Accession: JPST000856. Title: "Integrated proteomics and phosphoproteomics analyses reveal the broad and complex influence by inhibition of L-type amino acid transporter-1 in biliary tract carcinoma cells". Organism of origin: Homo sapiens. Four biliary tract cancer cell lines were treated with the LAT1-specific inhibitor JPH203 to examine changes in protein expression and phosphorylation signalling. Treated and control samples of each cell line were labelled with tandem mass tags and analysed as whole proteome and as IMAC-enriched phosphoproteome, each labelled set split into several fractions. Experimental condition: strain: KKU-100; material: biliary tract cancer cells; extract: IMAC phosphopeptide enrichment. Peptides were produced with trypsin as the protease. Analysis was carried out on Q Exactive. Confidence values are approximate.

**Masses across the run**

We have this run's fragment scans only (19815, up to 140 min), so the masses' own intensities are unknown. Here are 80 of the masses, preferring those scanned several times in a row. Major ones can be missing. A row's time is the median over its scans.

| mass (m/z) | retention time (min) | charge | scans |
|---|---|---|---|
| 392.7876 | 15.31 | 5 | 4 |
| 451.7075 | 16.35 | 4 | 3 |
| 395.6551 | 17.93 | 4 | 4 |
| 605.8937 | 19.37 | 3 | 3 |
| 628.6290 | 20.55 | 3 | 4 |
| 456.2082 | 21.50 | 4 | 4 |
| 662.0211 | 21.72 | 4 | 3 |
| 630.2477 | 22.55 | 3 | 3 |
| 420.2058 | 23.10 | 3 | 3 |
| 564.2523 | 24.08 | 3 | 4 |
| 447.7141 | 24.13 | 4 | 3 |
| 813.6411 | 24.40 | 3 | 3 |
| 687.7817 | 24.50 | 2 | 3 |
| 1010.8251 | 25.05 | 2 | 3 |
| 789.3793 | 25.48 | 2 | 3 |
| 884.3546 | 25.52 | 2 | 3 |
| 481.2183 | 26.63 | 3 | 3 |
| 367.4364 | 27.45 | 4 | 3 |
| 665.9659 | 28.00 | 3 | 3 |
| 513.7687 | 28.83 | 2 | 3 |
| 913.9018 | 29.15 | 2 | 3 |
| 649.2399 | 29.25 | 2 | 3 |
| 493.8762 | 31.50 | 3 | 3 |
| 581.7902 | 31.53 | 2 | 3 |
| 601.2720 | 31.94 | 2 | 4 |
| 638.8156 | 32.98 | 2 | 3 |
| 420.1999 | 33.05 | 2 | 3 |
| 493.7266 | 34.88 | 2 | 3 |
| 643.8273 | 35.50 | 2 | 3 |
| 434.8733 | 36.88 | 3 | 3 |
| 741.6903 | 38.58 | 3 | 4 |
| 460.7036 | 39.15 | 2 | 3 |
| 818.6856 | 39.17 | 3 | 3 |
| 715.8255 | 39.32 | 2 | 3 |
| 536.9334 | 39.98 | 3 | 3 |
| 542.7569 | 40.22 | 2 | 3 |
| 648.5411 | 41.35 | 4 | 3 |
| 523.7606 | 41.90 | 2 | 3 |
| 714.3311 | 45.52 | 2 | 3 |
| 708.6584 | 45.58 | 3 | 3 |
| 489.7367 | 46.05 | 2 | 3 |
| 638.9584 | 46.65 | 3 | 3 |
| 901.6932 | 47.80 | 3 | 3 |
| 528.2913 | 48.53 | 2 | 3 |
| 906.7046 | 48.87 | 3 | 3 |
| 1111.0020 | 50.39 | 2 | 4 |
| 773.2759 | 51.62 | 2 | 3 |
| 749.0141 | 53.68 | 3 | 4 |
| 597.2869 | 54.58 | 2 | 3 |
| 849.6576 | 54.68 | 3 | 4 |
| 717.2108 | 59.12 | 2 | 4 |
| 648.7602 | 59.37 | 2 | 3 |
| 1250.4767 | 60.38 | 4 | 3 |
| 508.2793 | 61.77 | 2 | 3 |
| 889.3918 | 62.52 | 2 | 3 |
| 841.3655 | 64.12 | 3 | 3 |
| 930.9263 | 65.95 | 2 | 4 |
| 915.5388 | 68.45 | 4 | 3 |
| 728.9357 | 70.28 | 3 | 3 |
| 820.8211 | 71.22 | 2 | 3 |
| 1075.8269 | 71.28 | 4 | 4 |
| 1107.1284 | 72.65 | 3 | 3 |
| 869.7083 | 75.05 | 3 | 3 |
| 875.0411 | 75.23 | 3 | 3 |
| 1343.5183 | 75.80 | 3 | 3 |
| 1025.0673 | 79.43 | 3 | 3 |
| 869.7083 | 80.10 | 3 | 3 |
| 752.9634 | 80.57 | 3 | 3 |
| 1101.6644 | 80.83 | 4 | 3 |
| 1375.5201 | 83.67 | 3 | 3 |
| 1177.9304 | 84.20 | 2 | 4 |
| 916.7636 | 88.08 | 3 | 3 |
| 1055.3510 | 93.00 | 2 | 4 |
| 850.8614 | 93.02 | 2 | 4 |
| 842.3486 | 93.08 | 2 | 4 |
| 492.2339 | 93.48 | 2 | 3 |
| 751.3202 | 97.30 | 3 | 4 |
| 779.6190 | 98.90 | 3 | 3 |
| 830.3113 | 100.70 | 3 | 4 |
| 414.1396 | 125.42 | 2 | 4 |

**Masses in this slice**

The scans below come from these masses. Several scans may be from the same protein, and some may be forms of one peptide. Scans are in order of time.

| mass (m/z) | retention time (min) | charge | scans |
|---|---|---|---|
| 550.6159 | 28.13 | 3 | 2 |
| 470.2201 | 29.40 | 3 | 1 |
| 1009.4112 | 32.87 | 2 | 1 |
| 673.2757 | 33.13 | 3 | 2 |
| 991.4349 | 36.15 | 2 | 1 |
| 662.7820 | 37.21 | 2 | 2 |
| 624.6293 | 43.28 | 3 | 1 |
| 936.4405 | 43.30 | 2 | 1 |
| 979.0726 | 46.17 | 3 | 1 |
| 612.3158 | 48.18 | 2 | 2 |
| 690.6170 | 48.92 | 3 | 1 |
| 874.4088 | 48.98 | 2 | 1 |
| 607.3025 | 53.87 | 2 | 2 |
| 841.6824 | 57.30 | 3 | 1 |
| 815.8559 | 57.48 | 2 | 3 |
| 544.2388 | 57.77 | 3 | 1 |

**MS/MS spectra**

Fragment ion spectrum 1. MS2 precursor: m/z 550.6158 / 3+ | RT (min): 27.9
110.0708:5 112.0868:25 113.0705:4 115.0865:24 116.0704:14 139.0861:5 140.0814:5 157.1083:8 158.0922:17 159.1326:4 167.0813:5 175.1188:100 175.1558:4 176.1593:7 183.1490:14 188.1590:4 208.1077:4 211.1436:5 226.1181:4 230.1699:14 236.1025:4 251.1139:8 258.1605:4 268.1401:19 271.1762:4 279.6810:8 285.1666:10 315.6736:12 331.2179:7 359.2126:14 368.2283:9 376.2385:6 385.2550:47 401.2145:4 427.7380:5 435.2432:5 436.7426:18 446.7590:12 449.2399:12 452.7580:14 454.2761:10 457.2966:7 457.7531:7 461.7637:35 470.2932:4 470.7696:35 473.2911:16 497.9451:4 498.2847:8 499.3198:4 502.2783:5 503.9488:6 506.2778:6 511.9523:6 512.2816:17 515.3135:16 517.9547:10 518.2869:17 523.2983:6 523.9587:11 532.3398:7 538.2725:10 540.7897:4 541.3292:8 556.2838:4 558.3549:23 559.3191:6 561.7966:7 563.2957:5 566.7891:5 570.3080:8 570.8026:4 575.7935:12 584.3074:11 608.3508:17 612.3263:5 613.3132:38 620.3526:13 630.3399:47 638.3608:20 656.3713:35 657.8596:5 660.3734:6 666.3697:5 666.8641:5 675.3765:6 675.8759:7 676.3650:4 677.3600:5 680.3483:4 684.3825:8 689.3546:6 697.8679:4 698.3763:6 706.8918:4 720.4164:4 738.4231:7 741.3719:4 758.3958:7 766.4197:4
Candidate peptides:
#1 [TMT6plex]-ERDQRPSS[Phospho]PIR, 85%
#2 [TMT6plex]-ERDQRPS[Phospho]SPIR, 15%
The peaks do not settle the modification site.
From: Zinc finger CCCH domain-containing protein 13 (ZC3H13, Q5T200)
Fragment annotation (best match):
- 175.1188: y(1)
- 385.2550: y(3)
- 630.3399: b(3)
- 613.3132: b(3)-NH3
- 461.7637: y(8)-H3PO4(2+)
- 112.0868: Imm-R-NH3
- 638.3608: y(6)-H3PO4
- 158.0922: y(1)-NH3
- 518.2869: parent-H3PO4(3+)+i
- 515.3135: b(2)
- 230.1699: cleaved tag
- 359.2126: b(1)
- 183.1490: internal-PI-CO
- 449.2399: b(5)-NH3(2+)
- 315.6736: b(3)(2+)
- 584.3074: b(8)-H3PO4(2+)
- 285.1666: internal-QR
- 454.2761: y(4)-H3PO4
- 517.9547: parent-H3PO4(3+)
- 368.2283: y(3)-NH3
- 498.2847: b(2)-NH3
- 157.1083: y(1)-H2O
- 331.2179: a(1)
- 758.3958: b(4)
- 457.7531: b(5)(2+)
- 506.2778: b(6)(2+)
- 211.1436: internal-PI
- 612.3263: b(3)-H2O
- 540.7897: b(7)-H2O(2+)
- 741.3719: b(4)-NH3
- 258.1605: b(2)(2+)
- 271.1762: y(2)-NH3

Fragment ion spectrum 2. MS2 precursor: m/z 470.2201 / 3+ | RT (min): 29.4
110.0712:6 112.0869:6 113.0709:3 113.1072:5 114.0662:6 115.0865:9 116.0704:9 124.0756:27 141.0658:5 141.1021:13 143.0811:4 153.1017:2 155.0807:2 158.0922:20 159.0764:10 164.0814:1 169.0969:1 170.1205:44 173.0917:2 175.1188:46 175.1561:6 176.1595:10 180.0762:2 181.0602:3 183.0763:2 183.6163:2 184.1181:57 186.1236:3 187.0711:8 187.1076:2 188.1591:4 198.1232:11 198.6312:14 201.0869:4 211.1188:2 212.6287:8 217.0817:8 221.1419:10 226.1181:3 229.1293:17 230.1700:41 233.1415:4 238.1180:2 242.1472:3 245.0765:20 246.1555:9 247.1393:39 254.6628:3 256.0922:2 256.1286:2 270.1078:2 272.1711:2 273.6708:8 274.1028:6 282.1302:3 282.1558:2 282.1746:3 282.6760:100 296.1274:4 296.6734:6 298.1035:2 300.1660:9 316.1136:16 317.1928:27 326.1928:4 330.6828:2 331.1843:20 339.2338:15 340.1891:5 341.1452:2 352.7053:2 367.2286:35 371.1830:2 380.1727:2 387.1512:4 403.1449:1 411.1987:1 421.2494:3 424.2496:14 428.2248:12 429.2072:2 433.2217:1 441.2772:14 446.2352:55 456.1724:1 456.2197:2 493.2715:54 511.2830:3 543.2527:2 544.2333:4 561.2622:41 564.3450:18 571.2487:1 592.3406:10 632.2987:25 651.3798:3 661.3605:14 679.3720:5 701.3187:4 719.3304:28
Candidate peptides:
#1 [TMT6plex]-HGS[Phospho]VSADEAAR, 99%
From: Ceroid-lipofuscinosis neuronal protein 6 (CLN6, Q9NWW5)
Fragment annotation:
- 184.1181: b(1)(2+)
- 446.2352: y(4)
- 493.2715: b(3)-H3PO4
- 175.1188: y(1)
- 561.2622: y(5)
- 230.1700: cleaved tag
- 247.1393: b(3)-H3PO4(2+)
- 367.2286: b(1)
- 719.3304: y(7)
- 317.1928: y(3)
- 632.2987: y(6)
- 245.0765: internal-DE
- 158.0922: y(1)-NH3
- 229.1293: y(2)-NH3
- 316.1136: internal-ADE
- 339.2338: a(1)
- 424.2496: b(2)
- 428.2248: y(4)-H2O
- 159.0764: internal-SA
- 592.3406: b(4)-H3PO4
- 246.1555: y(2)
- 115.0865: internal-AA-CO
- 300.1660: y(3)-NH3
- 217.0817: internal-DE-CO
- 212.6287: b(2)(2+)
- 187.0711: internal-AD
- 110.0712: Imm-H
- 112.0869: Imm-R-NH3
- 296.6734: b(4)-H3PO4(2+)
- 274.1028: internal-SAD
- 141.0658: internal-SA-H2O
- 679.3720: b(5)-H3PO4
- 340.1891: b(5)-H3PO4(2+)
- 701.3187: y(7)-H2O
- 143.0811: internal-AA
- 201.0869: internal-EA
- 296.1274: b(3)(2+)
- 387.1512: internal-ADEA
- 544.2333: y(5)-NH3
- 380.1727: b(5)-H2O(2+)
- 187.1076: internal-VS
- 173.0917: internal-EA-CO
- 298.1035: internal-ADE-H2O
- 256.0922: internal-SAD-H2O
- 543.2527: y(5)-H2O
- 429.2072: y(4)-NH3
- 183.0763: internal-EA-H2O
- 169.0969: internal-VS-H2O
- 403.1449: internal-SADE
- 433.2217: b(7)-H3PO4(2+)

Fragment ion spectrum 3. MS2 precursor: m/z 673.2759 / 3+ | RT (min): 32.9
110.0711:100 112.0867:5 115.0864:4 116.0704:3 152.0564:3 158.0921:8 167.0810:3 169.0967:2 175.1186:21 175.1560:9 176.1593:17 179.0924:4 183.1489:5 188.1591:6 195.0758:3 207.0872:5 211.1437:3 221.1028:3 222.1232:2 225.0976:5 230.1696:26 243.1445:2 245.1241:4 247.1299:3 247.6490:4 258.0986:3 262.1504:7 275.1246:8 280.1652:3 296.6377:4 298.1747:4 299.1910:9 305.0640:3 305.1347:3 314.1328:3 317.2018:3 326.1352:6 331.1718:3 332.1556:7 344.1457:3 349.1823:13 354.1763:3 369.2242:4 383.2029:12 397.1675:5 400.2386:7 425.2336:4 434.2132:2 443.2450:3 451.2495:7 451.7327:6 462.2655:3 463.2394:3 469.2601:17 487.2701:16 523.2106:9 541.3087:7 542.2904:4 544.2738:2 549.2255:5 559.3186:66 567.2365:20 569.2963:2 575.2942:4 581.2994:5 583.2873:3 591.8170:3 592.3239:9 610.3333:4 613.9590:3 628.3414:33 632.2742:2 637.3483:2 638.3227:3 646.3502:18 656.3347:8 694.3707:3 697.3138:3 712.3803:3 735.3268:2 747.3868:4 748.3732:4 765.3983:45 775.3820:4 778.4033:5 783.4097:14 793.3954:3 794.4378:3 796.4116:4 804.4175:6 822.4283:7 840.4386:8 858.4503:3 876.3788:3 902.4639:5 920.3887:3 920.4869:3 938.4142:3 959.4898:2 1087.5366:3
Candidate peptides:
#1 [TMT6plex]-ST[Phospho]S[Phospho]PAGQHHS[Phospho]PISSR, 50%
#2 [TMT6plex]-S[Phospho]TS[Phospho]PAGQHHS[Phospho]PISSR, 40%
The peaks do not settle the modification site.
From: Zinc finger CCCH domain-containing protein 13 (ZC3H13, Q5T200)
Fragment annotation (best match):
- 110.0711: Imm-H
- 559.3186: y(5)
- 765.3983: y(7)-H3PO4
- 628.3414: y(6)-H3PO4
- 230.1696: cleaved tag
- 175.1186: y(1)
- 567.2365: b(3)-H3PO4
- 349.1823: y(3)
- 383.2029: y(7)-H3PO4(2+)
- 158.0921: y(1)-NH3
- 275.1246: internal-HH
- 541.3087: y(5)-H2O
- 400.2386: b(2)-H3PO4
- 262.1504: y(2)
- 332.1556: y(3)-NH3
- 451.7327: y(8)-H3PO4(2+)
- 183.1489: internal-PI-CO
- 902.4639: y(8)-H3PO4
- 112.0867: Imm-R-NH3
- 298.1747: internal-PIS
- 245.1241: y(2)-NH3
- 542.2904: y(5)-NH3
- 247.1299: internal-HH-CO
- 211.1437: internal-PI
- 280.1652: y(5)(2+)
- 354.1763: internal-PAGQ
- 317.2018: b(1)
- 331.1718: y(3)-H2O
- 1087.5366: y(10)-H3PO4
- 305.0640: internal-HS[Phospho]
- 462.2655: y(4)
- 735.3268: b(5)-H3PO4
- 169.0967: internal-PA
- 544.2738: y(10)-H3PO4(2+)

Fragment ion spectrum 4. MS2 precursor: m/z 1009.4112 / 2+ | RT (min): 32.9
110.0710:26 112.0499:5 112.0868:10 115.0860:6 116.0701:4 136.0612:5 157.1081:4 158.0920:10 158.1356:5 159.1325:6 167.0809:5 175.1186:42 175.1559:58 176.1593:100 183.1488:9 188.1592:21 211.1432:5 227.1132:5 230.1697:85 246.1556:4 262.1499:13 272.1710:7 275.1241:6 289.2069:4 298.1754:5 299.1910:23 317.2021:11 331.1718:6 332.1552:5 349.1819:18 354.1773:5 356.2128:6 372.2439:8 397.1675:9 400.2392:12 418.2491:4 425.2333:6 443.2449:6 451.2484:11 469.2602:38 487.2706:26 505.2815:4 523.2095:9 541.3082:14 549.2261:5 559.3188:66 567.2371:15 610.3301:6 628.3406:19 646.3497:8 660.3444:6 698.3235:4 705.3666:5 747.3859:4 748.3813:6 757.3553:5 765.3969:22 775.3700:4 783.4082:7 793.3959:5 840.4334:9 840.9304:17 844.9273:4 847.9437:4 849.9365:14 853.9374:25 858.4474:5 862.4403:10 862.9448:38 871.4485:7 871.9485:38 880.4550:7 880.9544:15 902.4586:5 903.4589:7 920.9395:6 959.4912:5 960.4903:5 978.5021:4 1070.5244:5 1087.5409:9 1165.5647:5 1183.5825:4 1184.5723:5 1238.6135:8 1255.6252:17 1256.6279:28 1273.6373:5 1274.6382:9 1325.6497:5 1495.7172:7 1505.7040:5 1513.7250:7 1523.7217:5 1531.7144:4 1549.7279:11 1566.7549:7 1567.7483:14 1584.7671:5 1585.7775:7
Candidate peptides:
#1 [TMT6plex]-S[Phospho]TS[Phospho]PAGQHHS[Phospho]PISSR, 40%
#2 [TMT6plex]-ST[Phospho]S[Phospho]PAGQHHS[Phospho]PISSR, 20%
The peaks do not settle the modification site.
From: Zinc finger CCCH domain-containing protein 13 (ZC3H13, Q5T200), if the peptide is right
Fragment annotation (best match):
- 230.1697: cleaved tag
- 559.3188: y(5)
- 175.1186: y(1)
- 110.0710: Imm-H
- 765.3969: y(7)-H3PO4
- 628.3406: y(6)-H3PO4
- 349.1819: y(3)
- 1255.6252: y(12)-H3PO4
- 567.2371: b(3)-H3PO4
- 541.3082: y(5)-H2O
- 262.1499: y(2)
- 400.2392: b(2)-H3PO4
- 112.0868: Imm-R-NH3
- 158.0920: y(1)-NH3
- 397.1675: b(1)
- 1087.5409: y(10)-H3PO4
- 331.1718: y(3)-H2O
- 354.1773: internal-PAGQ
- 298.1754: internal-PIS
- 902.4586: y(8)-H3PO4
- 332.1552: y(3)-NH3
- 157.1081: y(1)-H2O

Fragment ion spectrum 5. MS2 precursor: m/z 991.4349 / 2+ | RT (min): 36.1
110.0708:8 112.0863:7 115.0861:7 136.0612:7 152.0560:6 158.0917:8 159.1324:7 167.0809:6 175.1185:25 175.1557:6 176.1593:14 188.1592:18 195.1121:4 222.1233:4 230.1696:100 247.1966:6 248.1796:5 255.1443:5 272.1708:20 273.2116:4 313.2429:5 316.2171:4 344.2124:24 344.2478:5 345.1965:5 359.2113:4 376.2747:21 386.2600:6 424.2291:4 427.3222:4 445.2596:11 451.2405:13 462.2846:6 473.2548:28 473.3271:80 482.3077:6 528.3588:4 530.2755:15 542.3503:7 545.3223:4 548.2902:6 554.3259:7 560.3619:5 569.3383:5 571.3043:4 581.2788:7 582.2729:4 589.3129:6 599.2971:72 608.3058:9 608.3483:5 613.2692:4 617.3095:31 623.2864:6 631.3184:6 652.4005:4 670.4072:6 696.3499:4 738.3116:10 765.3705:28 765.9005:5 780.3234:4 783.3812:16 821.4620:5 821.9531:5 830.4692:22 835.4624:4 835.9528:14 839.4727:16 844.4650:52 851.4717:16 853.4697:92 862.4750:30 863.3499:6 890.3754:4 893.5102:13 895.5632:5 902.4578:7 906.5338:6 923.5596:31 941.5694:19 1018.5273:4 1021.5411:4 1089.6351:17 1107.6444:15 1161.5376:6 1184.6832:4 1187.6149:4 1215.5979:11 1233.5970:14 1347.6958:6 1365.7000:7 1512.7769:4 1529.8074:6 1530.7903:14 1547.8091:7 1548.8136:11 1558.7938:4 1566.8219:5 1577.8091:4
Candidate peptides:
#1 [TMT6plex]-NEGS[Phospho]PS[Phospho]PRQS[Phospho]PK[TMT6plex], 95%
From: Zinc finger CCCH domain-containing protein 13 (ZC3H13, Q5T200)
Fragment annotation:
- 230.1696: cleaved tag
- 473.3271: y(2)
- 599.2971: b(4)-H3PO4
- 923.5596: y(6)-H3PO4
- 473.2548: b(2)
- 344.2124: b(1)
- 376.2747: y(1)
- 530.2755: b(3)
- 445.2596: a(2)
- 112.0863: Imm-R-NH3
- 542.3503: y(3)-H3PO4
- 863.3499: b(6)-H3PO4
- 670.4072: y(4)-H3PO4
- 462.2846: y(6)-H3PO4(2+)
- 316.2171: a(1)
- 1021.5411: y(6)
- 1187.6149: y(8)-H3PO4
- 696.3499: b(5)-H3PO4

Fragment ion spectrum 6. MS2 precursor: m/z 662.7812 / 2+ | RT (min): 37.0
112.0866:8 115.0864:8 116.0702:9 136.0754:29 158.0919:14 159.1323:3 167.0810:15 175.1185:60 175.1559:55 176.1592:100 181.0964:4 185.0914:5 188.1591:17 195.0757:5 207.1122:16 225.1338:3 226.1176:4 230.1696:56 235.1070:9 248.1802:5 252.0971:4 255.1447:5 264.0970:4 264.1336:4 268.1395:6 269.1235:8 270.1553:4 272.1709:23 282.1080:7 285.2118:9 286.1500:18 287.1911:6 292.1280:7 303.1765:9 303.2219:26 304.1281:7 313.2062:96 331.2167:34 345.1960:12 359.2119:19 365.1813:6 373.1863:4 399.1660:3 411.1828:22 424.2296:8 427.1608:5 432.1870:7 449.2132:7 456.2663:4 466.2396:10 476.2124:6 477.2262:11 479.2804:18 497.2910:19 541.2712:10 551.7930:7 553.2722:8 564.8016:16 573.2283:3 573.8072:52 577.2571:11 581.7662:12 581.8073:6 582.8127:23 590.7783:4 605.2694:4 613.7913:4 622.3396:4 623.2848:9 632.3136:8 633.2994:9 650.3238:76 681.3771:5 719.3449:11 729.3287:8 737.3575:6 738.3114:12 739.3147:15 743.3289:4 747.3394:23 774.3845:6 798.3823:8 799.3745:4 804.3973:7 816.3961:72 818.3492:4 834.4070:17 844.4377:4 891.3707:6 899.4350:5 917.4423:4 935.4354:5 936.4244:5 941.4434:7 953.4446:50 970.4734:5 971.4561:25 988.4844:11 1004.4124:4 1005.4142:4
Candidate peptides:
#1 [TMT6plex]-T[Phospho]PS[Phospho]PSYQR, 99%
From: Zinc finger CCCH domain-containing protein 13 (ZC3H13, Q5T200)
Fragment annotation:
- 650.3238: y(5)
- 816.3961: y(7)-H3PO4
- 175.1185: y(1)
- 230.1696: cleaved tag
- 136.0754: Imm-Y
- 411.1828: b(1)
- 286.1500: y(2)-NH3
- 158.0919: y(1)-NH3
- 577.2571: b(3)-H3PO4
- 719.3449: y(6)-H3PO4
- 466.2396: y(3)
- 303.1765: y(2)
- 633.2994: y(5)-NH3
- 632.3136: y(5)-H2O
- 112.0866: Imm-R-NH3
- 553.2722: y(4)
- 449.2132: y(3)-NH3
- 476.2124: internal-PSYQ
- 613.7913: parent-H3PO4(2+)

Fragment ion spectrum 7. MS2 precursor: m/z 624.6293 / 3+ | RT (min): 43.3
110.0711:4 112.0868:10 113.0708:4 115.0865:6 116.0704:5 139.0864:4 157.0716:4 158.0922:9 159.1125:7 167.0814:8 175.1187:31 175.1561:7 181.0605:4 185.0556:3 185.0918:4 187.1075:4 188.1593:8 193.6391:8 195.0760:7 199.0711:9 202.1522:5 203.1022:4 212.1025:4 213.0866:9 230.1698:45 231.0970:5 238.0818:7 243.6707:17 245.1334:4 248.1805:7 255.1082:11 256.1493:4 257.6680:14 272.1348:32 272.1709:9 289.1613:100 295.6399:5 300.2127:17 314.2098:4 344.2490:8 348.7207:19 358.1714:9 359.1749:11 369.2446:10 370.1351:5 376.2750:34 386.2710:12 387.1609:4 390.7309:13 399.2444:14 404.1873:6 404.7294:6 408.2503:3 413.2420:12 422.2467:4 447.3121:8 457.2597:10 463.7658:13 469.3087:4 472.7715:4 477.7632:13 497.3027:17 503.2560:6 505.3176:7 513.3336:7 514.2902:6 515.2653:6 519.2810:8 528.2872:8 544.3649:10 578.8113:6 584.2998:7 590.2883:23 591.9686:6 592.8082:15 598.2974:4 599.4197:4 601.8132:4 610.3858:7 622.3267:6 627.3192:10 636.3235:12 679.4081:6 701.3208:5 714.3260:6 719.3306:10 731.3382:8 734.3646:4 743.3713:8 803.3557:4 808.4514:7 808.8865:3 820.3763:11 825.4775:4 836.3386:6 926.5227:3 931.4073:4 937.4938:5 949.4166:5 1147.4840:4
Candidate peptides:
#1 [TMT6plex]-RQIS[Phospho]EETESVDNR, 99%
From: E3 ubiquitin-protein ligase NEDD4 (NEDD4, P46934)
Fragment annotation:
- 289.1613: y(2)
- 230.1698: cleaved tag
- 272.1348: y(2)-NH3
- 175.1187: y(1)
- 590.2883: y(5)
- 348.7207: b(4)-H3PO4(2+)
- 497.3027: b(2)-NH3
- 592.8082: b(8)-H3PO4(2+)
- 257.6680: b(2)(2+)
- 477.7632: b(6)-H3PO4(2+)
- 386.2710: b(1)
- 413.2420: b(5)-H3PO4(2+)
- 636.3235: b(9)-H3PO4(2+)
- 820.3763: y(7)
- 719.3306: y(6)
- 112.0868: Imm-R-NH3
- 213.0866: internal-ET-H2O
- 158.0922: y(1)-NH3
- 528.2872: b(7)-H3PO4(2+)
- 743.3713: b(11)-H3PO4(2+)
- 193.6391: b(1)(2+)
- 610.3858: b(3)-NH3
- 159.1125: internal-SV-CO
- 404.1873: y(3)
- 503.2560: y(4)
- 591.9686: parent-H3PO4(3+)
- 701.3208: y(6)-H2O
- 949.4166: y(8)
- 231.0970: internal-ET
- 387.1609: y(3)-NH3
- 314.2098: b(3)(2+)
- 931.4073: y(8)-H2O
- 825.4775: b(5)-H3PO4
- 803.3557: y(7)-NH3
- 203.1022: internal-ET-CO
- 599.4197: a(3)
- 187.1075: internal-SV
- 1147.4840: y(10)-H3PO4

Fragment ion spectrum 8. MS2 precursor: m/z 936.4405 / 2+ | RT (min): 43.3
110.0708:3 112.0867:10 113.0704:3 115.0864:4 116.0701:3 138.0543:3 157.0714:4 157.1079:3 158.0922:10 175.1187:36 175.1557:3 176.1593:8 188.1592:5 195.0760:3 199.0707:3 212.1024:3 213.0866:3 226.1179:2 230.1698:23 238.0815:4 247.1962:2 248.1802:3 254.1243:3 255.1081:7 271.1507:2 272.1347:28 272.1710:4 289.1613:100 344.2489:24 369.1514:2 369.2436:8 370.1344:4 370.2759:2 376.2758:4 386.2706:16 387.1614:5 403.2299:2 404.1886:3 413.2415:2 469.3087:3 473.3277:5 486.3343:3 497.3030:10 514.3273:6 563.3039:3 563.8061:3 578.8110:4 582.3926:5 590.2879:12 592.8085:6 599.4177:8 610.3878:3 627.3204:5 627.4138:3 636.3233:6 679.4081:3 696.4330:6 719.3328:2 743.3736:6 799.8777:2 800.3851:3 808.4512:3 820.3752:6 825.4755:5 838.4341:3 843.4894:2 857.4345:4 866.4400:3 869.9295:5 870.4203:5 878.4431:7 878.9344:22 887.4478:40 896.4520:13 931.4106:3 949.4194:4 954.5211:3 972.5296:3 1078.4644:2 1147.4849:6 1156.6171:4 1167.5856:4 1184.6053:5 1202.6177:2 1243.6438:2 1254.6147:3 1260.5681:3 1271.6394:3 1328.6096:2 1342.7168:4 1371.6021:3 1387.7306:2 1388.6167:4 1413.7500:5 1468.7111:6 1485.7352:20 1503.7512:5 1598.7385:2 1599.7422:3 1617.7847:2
Same neutral mass as scan 7, in a different charge state and at about the same time. The peaks in common include scan 7's b(1), y(1), y(2), y(3), y(5), y(6), y(7) and y(8).
Candidate peptides:
#1 [TMT6plex]-RQIS[Phospho]EETESVDNR, 99%
From: E3 ubiquitin-protein ligase NEDD4 (NEDD4, P46934)
Fragment annotation:
- 289.1613: y(2)
- 887.4478: parent-H3PO4(2+)
- 175.1187: y(1)
- 272.1347: y(2)-NH3
- 230.1698: cleaved tag
- 1485.7352: b(11)-H3PO4
- 386.2706: b(1)
- 590.2879: y(5)
- 158.0922: y(1)-NH3
- 112.0867: Imm-R-NH3
- 497.3030: b(2)-NH3
- 599.4177: a(3)
- 743.3736: b(11)-H3PO4(2+)
- 696.4330: b(4)-H3PO4
- 514.3273: b(2)
- 592.8085: b(8)-H3PO4(2+)
- 636.3233: b(9)-H3PO4(2+)
- 1147.4849: y(10)-H3PO4
- 820.3752: y(7)
- 825.4755: b(5)-H3PO4
- 387.1614: y(3)-NH3
- 1184.6053: b(8)-H3PO4
- 1388.6167: y(12)-H3PO4
- 949.4194: y(8)
- 610.3878: b(3)-NH3
- 627.4138: b(3)
- 157.1079: y(1)-H2O
- 1260.5681: y(11)-H3PO4
- 954.5211: b(6)-H3PO4
- 486.3343: a(2)
- 404.1886: y(3)
- 931.4106: y(8)-H2O
- 1271.6394: b(9)-H3PO4
- 1078.4644: y(9)
- 719.3328: y(6)
- 271.1507: y(2)-H2O

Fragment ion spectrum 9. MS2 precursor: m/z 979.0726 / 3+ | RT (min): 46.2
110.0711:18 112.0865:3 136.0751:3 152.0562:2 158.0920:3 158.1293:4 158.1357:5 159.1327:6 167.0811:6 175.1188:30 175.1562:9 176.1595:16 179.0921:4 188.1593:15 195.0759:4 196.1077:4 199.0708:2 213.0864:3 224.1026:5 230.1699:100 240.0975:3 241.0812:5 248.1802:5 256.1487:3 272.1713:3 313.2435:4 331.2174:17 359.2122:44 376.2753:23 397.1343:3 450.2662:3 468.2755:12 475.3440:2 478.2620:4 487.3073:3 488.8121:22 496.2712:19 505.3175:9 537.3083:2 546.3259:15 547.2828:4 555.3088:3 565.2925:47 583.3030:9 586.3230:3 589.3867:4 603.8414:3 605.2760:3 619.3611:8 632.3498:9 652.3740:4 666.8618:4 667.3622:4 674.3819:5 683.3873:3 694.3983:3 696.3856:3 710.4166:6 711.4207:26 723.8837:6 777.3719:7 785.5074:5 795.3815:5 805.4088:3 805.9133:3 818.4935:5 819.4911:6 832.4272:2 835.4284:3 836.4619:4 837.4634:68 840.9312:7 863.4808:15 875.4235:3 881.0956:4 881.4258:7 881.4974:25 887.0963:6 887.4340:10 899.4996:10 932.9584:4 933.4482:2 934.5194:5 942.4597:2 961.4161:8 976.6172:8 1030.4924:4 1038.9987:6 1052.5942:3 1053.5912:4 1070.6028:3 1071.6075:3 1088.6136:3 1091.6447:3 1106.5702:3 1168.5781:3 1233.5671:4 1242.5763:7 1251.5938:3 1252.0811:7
Candidate peptides:
#1 [TMT6plex]-EHSPDS[Phospho]DAY[Phospho]NS[Phospho]GDDK[TMT6plex]NEK[TMT6plex], 65%
#2 [TMT6plex]-EHS[Phospho]PDS[Phospho]DAYNS[Phospho]GDDK[TMT6plex]NEK[TMT6plex], 30%
The peaks do not settle the modification site.
From: Zinc finger CCCH domain-containing protein 13 (ZC3H13, Q5T200)
Fragment annotation (best match):
- 230.1699: cleaved tag
- 565.2925: b(3)-H2O
- 359.2122: b(1)
- 376.2753: y(1)
- 488.8121: y(4)(2+)
- 496.2712: b(2)
- 110.0711: Imm-H
- 331.2174: a(1)
- 546.3259: y(5)(2+)
- 468.2755: a(2)
- 505.3175: y(2)
- 632.3498: y(7)(2+)
- 583.3030: b(3)
- 976.6172: y(4)
- 619.3611: y(3)
- 777.3719: b(5)-H2O
- 723.8837: y(9)-H3PO4(2+)
- 795.3815: b(5)
- 667.3622: y(8)-H3PO4(2+)+i
- 478.2620: b(2)-H2O
- 666.8618: y(8)-H3PO4(2+)
- 1091.6447: y(5)
- 555.3088: a(3)
- 136.0751: Imm-Y
- 487.3073: y(2)-H2O
- 603.8414: y(6)(2+)

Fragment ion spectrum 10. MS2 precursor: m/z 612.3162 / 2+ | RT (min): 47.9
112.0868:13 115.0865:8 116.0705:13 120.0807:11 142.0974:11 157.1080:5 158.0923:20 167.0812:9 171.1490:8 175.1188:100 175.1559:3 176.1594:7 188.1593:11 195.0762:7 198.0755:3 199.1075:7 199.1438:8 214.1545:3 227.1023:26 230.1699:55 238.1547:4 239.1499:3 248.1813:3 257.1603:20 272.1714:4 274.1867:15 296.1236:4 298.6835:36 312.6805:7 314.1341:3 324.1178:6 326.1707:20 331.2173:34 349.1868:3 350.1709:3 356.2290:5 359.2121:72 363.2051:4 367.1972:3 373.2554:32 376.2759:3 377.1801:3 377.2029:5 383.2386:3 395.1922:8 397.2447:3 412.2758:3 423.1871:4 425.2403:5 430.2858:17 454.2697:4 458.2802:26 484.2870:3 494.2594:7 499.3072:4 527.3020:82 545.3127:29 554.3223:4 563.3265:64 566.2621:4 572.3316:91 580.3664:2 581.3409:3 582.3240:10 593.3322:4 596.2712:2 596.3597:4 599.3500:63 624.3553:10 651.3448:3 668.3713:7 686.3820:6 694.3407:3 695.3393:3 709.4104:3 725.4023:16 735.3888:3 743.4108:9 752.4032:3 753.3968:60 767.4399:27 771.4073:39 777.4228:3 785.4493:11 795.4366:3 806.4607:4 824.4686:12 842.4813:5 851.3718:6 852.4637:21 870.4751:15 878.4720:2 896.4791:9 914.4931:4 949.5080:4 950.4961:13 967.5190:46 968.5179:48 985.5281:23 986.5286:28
Candidate peptides:
#1 [TMT6plex]-EVS[Phospho]PEVVR, 99%
From: Zinc finger CCCH domain-containing protein 13 (ZC3H13, Q5T200)
Fragment annotation:
- 175.1188: y(1)
- 527.3020: b(3)-H3PO4
- 359.2121: b(1)
- 563.3265: parent-H3PO4(2+)
- 599.3500: y(5)
- 753.3968: b(5)-H3PO4
- 230.1699: cleaved tag
- 331.2173: a(1)
- 373.2554: y(3)
- 767.4399: y(7)-H3PO4
- 227.1023: internal-PE
- 458.2802: b(2)
- 852.4637: b(6)-H3PO4
- 158.0923: y(1)-NH3
- 257.1603: y(2)-NH3
- 326.1707: internal-PEV
- 430.2858: a(2)
- 274.1867: y(2)
- 112.0868: Imm-R-NH3
- 582.3240: y(5)-NH3
- 624.3553: b(4)-H3PO4
- 171.1490: internal-VV-CO
- 199.1438: internal-VV
- 668.3713: y(6)-H3PO4
- 199.1075: internal-PE-CO
- 851.3718: b(5)
- 157.1080: y(1)-H2O
- 425.2403: internal-PEVV
- 356.2290: y(3)-NH3
- 484.2870: y(4)-H2O
- 581.3409: y(5)-H2O

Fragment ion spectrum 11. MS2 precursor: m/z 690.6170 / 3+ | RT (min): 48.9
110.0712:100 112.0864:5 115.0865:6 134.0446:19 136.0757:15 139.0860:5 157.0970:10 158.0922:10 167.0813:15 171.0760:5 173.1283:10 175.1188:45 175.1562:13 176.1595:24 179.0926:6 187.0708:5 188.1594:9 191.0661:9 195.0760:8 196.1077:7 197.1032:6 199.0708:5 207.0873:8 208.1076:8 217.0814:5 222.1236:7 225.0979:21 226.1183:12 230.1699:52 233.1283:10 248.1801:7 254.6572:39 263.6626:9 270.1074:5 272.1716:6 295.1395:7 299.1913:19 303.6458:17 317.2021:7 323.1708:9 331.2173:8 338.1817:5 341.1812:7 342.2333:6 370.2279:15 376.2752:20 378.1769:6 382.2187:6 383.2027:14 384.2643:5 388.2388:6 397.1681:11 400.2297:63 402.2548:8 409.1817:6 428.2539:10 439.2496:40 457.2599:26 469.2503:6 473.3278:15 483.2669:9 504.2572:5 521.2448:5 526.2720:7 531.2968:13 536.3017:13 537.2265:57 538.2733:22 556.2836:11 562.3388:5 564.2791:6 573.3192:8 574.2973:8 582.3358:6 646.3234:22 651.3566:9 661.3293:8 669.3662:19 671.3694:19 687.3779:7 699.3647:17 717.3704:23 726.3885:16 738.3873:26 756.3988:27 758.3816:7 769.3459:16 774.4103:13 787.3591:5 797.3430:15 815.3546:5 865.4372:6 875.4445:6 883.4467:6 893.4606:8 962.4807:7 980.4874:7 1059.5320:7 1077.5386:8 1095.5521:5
Candidate peptides:
#1 [TMT6plex]-SAS[Phospho]PY[Phospho]PSHSLSS[Phospho]PQR, 35%
#2 [TMT6plex]-SAS[Phospho]PYPS[Phospho]HSLSS[Phospho]PQR, 15%
#3 [TMT6plex]-S[Phospho]AS[Phospho]PYPSHSLSS[Phospho]PQR, 15%
#4 [TMT6plex]-SAS[Phospho]PY[Phospho]PS[Phospho]HSLSSPQR, 10%
The peaks do not settle the modification site.
From: Zinc finger CCCH domain-containing protein 13 (ZC3H13, Q5T200), if the peptide is right
Fragment annotation (best match):
- 110.0712: Imm-H
- 400.2297: y(3)
- 537.2265: b(3)-H2O
- 230.1699: cleaved tag
- 175.1188: y(1)
- 756.3988: y(7)-H3PO4
- 457.2599: b(3)-H3PO4
- 669.3662: y(6)-H3PO4
- 370.2279: b(2)-H2O
- 136.0757: Imm-Y
- 797.3430: b(5)-H3PO4
- 383.2027: y(3)-NH3
- 556.2836: y(5)-H3PO4
- 158.0922: y(1)-NH3
- 1077.5386: y(10)-H3PO4
- 893.4606: y(8)-H3PO4
- 317.2021: b(1)
- 980.4874: y(9)-H3PO4
- 409.1817: internal-PSHS
- 469.2503: y(4)-H3PO4
- 388.2388: b(2)
- 382.2187: y(3)-H2O
- 338.1817: internal-HSL
- 112.0864: Imm-R-NH3

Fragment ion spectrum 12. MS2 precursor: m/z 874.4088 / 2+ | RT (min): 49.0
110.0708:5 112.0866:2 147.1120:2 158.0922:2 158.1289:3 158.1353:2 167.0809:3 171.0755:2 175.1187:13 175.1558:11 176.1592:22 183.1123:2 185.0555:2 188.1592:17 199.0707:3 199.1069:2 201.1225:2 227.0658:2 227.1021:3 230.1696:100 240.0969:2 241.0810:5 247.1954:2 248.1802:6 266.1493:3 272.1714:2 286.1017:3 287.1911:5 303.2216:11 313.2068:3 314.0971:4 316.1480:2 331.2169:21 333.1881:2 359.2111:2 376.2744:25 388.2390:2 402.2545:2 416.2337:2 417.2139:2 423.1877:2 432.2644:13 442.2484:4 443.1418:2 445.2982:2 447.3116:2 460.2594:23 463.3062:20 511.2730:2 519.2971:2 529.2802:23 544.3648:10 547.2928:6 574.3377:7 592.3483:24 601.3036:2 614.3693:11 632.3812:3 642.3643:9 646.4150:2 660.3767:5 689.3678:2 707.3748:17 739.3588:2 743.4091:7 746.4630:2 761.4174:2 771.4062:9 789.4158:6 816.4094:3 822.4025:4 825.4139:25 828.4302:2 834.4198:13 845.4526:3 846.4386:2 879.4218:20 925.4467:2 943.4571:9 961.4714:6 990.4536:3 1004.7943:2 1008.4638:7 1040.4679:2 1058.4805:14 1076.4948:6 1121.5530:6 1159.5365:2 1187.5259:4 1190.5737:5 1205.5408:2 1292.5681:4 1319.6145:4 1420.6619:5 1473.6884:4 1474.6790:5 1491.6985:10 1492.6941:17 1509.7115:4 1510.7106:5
Candidate peptides:
#1 [TMT6plex]-TES[Phospho]LEGDDESK[TMT6plex], 99%
From: Zinc finger CCCH domain-containing protein 13 (ZC3H13, Q5T200)
Fragment annotation:
- 230.1696: cleaved tag
- 825.4139: parent-H3PO4(2+)
- 376.2744: y(1)
- 592.3483: y(3)
- 529.2802: b(3)-H3PO4
- 460.2594: b(2)
- 331.2169: b(1)
- 463.3062: y(2)
- 879.4218: y(6)
- 707.3748: y(4)
- 1058.4805: b(8)-H3PO4
- 432.2644: a(2)
- 303.2216: a(1)
- 642.3643: b(4)-H3PO4
- 771.4062: b(5)-H3PO4
- 943.4571: b(7)-H3PO4
- 1008.4638: y(7)
- 574.3377: y(3)-H2O
- 1121.5530: y(8)
- 1190.5737: y(9)-H3PO4
- 1187.5259: b(9)-H3PO4
- 1319.6145: y(10)-H3PO4
- 442.2484: b(2)-H2O
- 822.4025: y(5)
- 990.4536: y(7)-H2O
- 689.3678: y(4)-H2O
- 828.4302: b(6)-H3PO4
- 445.2982: y(2)-H2O

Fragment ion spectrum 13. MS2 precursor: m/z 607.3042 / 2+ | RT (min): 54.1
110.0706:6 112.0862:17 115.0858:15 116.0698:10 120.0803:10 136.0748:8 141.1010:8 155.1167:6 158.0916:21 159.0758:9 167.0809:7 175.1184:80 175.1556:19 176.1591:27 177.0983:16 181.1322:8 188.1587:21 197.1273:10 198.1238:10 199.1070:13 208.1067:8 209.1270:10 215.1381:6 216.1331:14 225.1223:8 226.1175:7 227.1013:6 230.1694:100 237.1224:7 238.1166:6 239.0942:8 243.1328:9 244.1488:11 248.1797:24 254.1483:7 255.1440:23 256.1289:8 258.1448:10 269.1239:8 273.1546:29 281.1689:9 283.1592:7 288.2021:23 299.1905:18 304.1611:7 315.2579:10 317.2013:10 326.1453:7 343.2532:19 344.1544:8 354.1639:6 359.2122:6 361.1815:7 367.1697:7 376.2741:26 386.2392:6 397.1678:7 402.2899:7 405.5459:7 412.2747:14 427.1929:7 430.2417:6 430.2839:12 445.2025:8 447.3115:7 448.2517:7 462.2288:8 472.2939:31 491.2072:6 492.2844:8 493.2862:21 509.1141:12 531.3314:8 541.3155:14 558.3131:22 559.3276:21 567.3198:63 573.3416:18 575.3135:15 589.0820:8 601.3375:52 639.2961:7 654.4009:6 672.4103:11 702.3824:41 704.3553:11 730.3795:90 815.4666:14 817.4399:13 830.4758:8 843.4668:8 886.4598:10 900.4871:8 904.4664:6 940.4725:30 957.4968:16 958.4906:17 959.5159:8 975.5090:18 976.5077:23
Candidate peptides:
#1 [TMT6plex]-S[Phospho]LEITGER, 99%
From: Zinc finger CCCH domain-containing protein 13 (ZC3H13, Q5T200)
Fragment annotation:
- 230.1694: cleaved tag
- 175.1184: y(1)
- 558.3131: parent-H3PO4(2+)
- 158.0916: y(1)-NH3
- 112.0862: Imm-R-NH3
- 575.3135: y(5)
- 412.2747: b(2)-H3PO4
- 541.3155: b(3)-H3PO4
- 817.4399: y(7)
- 704.3553: y(6)
- 462.2288: y(4)
- 344.1544: y(3)-NH3
- 445.2025: y(4)-NH3
- 361.1815: y(3)
- 304.1611: y(2)
- 639.2961: b(3)
- 397.1678: b(1)
- 654.4009: b(4)-H3PO4

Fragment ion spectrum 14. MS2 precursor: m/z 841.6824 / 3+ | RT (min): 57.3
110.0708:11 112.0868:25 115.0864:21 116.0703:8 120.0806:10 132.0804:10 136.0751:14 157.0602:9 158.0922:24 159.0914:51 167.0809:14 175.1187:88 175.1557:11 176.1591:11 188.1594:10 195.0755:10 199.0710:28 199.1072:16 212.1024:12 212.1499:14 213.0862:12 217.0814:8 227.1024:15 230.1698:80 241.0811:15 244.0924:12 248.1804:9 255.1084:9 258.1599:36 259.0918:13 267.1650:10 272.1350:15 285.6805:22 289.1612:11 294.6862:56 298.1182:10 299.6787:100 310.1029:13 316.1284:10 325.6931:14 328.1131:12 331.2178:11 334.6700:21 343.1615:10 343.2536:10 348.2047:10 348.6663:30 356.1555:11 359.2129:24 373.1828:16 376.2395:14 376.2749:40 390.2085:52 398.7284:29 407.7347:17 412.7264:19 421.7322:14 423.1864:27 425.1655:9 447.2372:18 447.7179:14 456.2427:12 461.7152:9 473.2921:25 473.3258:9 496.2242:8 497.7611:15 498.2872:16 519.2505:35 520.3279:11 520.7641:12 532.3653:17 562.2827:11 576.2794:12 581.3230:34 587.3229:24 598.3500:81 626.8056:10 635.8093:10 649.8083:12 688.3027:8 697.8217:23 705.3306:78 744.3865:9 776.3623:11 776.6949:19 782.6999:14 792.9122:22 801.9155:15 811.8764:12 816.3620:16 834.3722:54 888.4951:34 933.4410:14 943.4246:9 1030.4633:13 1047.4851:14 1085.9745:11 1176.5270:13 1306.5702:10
Candidate peptides:
#1 [TMT6plex]-ERT[Phospho]PES[Phospho]EEENVEWETNR, 99%
From: Zinc finger CCCH domain-containing protein 13 (ZC3H13, Q5T200)
Fragment annotation:
- 299.6787: b(3)-H3PO4(2+)
- 175.1187: y(1)
- 598.3500: b(3)-H3PO4
- 230.1698: cleaved tag
- 705.3306: y(5)
- 834.3722: y(6)
- 390.2085: y(3)
- 159.0914: Imm-W
- 258.1599: b(2)(2+)
- 519.2505: y(4)
- 348.6663: b(3)(2+)
- 112.0868: Imm-R-NH3
- 359.2129: b(1)
- 158.0922: y(1)-NH3
- 412.7264: b(5)-H3PO4(2+)
- 373.1828: y(3)-NH3
- 199.1072: internal-PE-CO
- 816.3620: y(6)-H2O
- 498.2872: b(2)-NH3
- 272.1350: y(2)-NH3
- 241.0811: internal-EE-H2O
- 227.1024: internal-PE
- 1047.4851: y(8)
- 933.4410: y(7)
- 1030.4633: y(8)-NH3
- 259.0918: internal-EE
- 1176.5270: y(9)
- 244.0924: internal-EN
- 289.1612: y(2)
- 331.2178: a(1)
- 298.1182: internal-EW-H2O
- 316.1284: internal-EW
- 343.1615: internal-ENV
- 348.2047: b(4)-H3PO4(2+)
- 461.7152: b(5)(2+)
- 496.2242: b(6)-H3PO4(2+)
- 688.3027: y(5)-NH3

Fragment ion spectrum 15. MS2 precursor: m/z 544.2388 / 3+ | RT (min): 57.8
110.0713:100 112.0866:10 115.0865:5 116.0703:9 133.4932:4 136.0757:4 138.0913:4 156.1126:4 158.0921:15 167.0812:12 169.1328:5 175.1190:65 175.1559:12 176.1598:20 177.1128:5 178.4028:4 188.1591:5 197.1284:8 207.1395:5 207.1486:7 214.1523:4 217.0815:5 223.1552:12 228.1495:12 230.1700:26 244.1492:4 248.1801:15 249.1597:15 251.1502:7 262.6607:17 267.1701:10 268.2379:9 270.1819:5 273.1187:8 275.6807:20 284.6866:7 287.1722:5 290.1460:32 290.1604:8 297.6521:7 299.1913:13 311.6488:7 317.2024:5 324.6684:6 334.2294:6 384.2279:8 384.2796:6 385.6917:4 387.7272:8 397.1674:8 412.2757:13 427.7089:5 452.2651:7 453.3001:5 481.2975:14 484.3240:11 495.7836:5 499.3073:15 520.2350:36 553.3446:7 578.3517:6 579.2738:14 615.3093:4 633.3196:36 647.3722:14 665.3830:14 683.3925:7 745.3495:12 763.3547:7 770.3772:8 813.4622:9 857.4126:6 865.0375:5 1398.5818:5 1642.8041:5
Candidate peptides:
#1 [TMT6plex]-S[Phospho]LS[Phospho]PSHLTEDR, 70%
#2 [TMT6plex]-S[Phospho]LSPS[Phospho]HLTEDR, 25%
The peaks do not settle the modification site.
From: Zinc finger CCCH domain-containing protein 13 (ZC3H13, Q5T200)
Fragment annotation (best match):
- 110.0713: Imm-H
- 175.1190: y(1)
- 520.2350: y(4)
- 633.3196: y(5)
- 290.1460: y(2)
- 230.1700: cleaved tag
- 158.0921: y(1)-NH3
- 579.2738: b(3)-H3PO4
- 412.2757: b(2)-H3PO4
- 223.1552: internal-HL-CO
- 112.0866: Imm-R-NH3
- 273.1187: y(2)-NH3
- 770.3772: y(6)
- 397.1674: b(1)
- 763.3547: b(5)-H3PO4
- 251.1502: internal-HL
- 857.4126: y(7)
- 385.6917: y(6)(2+)
- 615.3093: y(5)-H2O

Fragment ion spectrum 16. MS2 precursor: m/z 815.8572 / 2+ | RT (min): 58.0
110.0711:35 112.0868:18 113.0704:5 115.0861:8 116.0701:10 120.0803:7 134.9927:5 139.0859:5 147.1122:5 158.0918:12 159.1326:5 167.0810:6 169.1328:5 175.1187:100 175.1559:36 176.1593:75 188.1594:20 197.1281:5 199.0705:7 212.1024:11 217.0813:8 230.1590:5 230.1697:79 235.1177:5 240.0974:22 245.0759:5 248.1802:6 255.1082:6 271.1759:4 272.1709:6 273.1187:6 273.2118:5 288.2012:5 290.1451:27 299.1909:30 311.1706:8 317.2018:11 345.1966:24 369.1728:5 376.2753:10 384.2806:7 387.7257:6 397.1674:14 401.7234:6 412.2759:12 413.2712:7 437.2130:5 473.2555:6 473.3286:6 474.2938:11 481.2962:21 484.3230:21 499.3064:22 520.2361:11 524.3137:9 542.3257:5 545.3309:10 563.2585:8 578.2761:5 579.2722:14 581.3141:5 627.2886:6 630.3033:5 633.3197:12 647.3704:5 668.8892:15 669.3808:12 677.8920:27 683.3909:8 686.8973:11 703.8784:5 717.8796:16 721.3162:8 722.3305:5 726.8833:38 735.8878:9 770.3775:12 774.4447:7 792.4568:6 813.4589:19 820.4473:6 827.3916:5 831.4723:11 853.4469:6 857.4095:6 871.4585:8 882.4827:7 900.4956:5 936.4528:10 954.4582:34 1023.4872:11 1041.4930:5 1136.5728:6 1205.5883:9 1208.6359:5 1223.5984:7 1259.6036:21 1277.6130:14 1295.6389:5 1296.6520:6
Candidate peptides:
#1 [TMT6plex]-S[Phospho]LS[Phospho]PSHLTEDR, 98%
From: Zinc finger CCCH domain-containing protein 13 (ZC3H13, Q5T200)
Fragment annotation:
- 175.1187: y(1)
- 230.1697: cleaved tag
- 110.0711: Imm-H
- 954.4582: y(8)
- 290.1451: y(2)
- 112.0868: Imm-R-NH3
- 579.2722: b(3)-H3PO4
- 397.1674: b(1)
- 158.0918: y(1)-NH3
- 770.3775: y(6)
- 633.3197: y(5)
- 412.2759: b(2)-H3PO4
- 520.2361: y(4)
- 1023.4872: y(9)-H3PO4
- 936.4528: y(8)-H2O
- 857.4095: y(7)
- 1136.5728: y(10)-H3PO4
- 273.1187: y(2)-NH3
- 369.1728: a(1)

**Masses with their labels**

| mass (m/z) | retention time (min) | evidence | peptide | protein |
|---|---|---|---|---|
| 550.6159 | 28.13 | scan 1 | [TMT6plex]-ERDQRPSS[Phospho]PIR (site uncertain) | ZC3H13 |
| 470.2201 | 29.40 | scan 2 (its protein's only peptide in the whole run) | [TMT6plex]-HGS[Phospho]VSADEAAR | CLN6 (rests on one peptide) |
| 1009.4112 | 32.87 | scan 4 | [TMT6plex]-S[Phospho]TS[Phospho]PAGQHHS[Phospho]PISSR (only a guess) | ZC3H13, if the peptide is right |
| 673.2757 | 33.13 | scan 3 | [TMT6plex]-ST[Phospho]S[Phospho]PAGQHHS[Phospho]PISSR (site uncertain) | ZC3H13 |
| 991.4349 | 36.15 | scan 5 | [TMT6plex]-NEGS[Phospho]PS[Phospho]PRQS[Phospho]PK[TMT6plex] | ZC3H13 |
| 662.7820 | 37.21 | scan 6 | [TMT6plex]-T[Phospho]PS[Phospho]PSYQR | ZC3H13 |
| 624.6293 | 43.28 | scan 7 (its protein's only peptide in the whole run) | [TMT6plex]-RQIS[Phospho]EETESVDNR | NEDD4 (rests on one peptide) |
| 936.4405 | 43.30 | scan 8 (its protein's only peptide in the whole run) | [TMT6plex]-RQIS[Phospho]EETESVDNR | NEDD4 (rests on one peptide) |
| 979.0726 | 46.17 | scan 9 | [TMT6plex]-EHSPDS[Phospho]DAY[Phospho]NS[Phospho]GDDK[TMT6plex]NEK[TMT6plex] (site uncertain) | ZC3H13 |
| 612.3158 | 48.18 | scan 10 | [TMT6plex]-EVS[Phospho]PEVVR | ZC3H13 |
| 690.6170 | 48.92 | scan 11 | [TMT6plex]-SAS[Phospho]PY[Phospho]PSHSLSS[Phospho]PQR (only a guess) | ZC3H13, if the peptide is right |
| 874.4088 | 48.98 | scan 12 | [TMT6plex]-TES[Phospho]LEGDDESK[TMT6plex] | ZC3H13 |
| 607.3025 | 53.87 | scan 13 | [TMT6plex]-S[Phospho]LEITGER | ZC3H13 |
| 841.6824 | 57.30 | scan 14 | [TMT6plex]-ERT[Phospho]PES[Phospho]EEENVEWETNR | ZC3H13 |
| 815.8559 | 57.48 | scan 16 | [TMT6plex]-S[Phospho]LS[Phospho]PSHLTEDR | ZC3H13 |
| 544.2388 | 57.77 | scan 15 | [TMT6plex]-S[Phospho]LS[Phospho]PSHLTEDR (site uncertain) | ZC3H13 |

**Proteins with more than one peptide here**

- Scans 1, 3, 5, 6, 9, 10, 12, 13, 14, 15 and 16: 10 peptides of Zinc finger CCCH domain-containing protein 13 (ZC3H13, Q5T200). These scans cover residues 132-148, 196-203, 316-330, 354-361, 636-646, 828-839, 843-860, 875-885, 1240-1247 and 1436-1446 of its 1668 residues. Scans 4 and 11 may belong here too.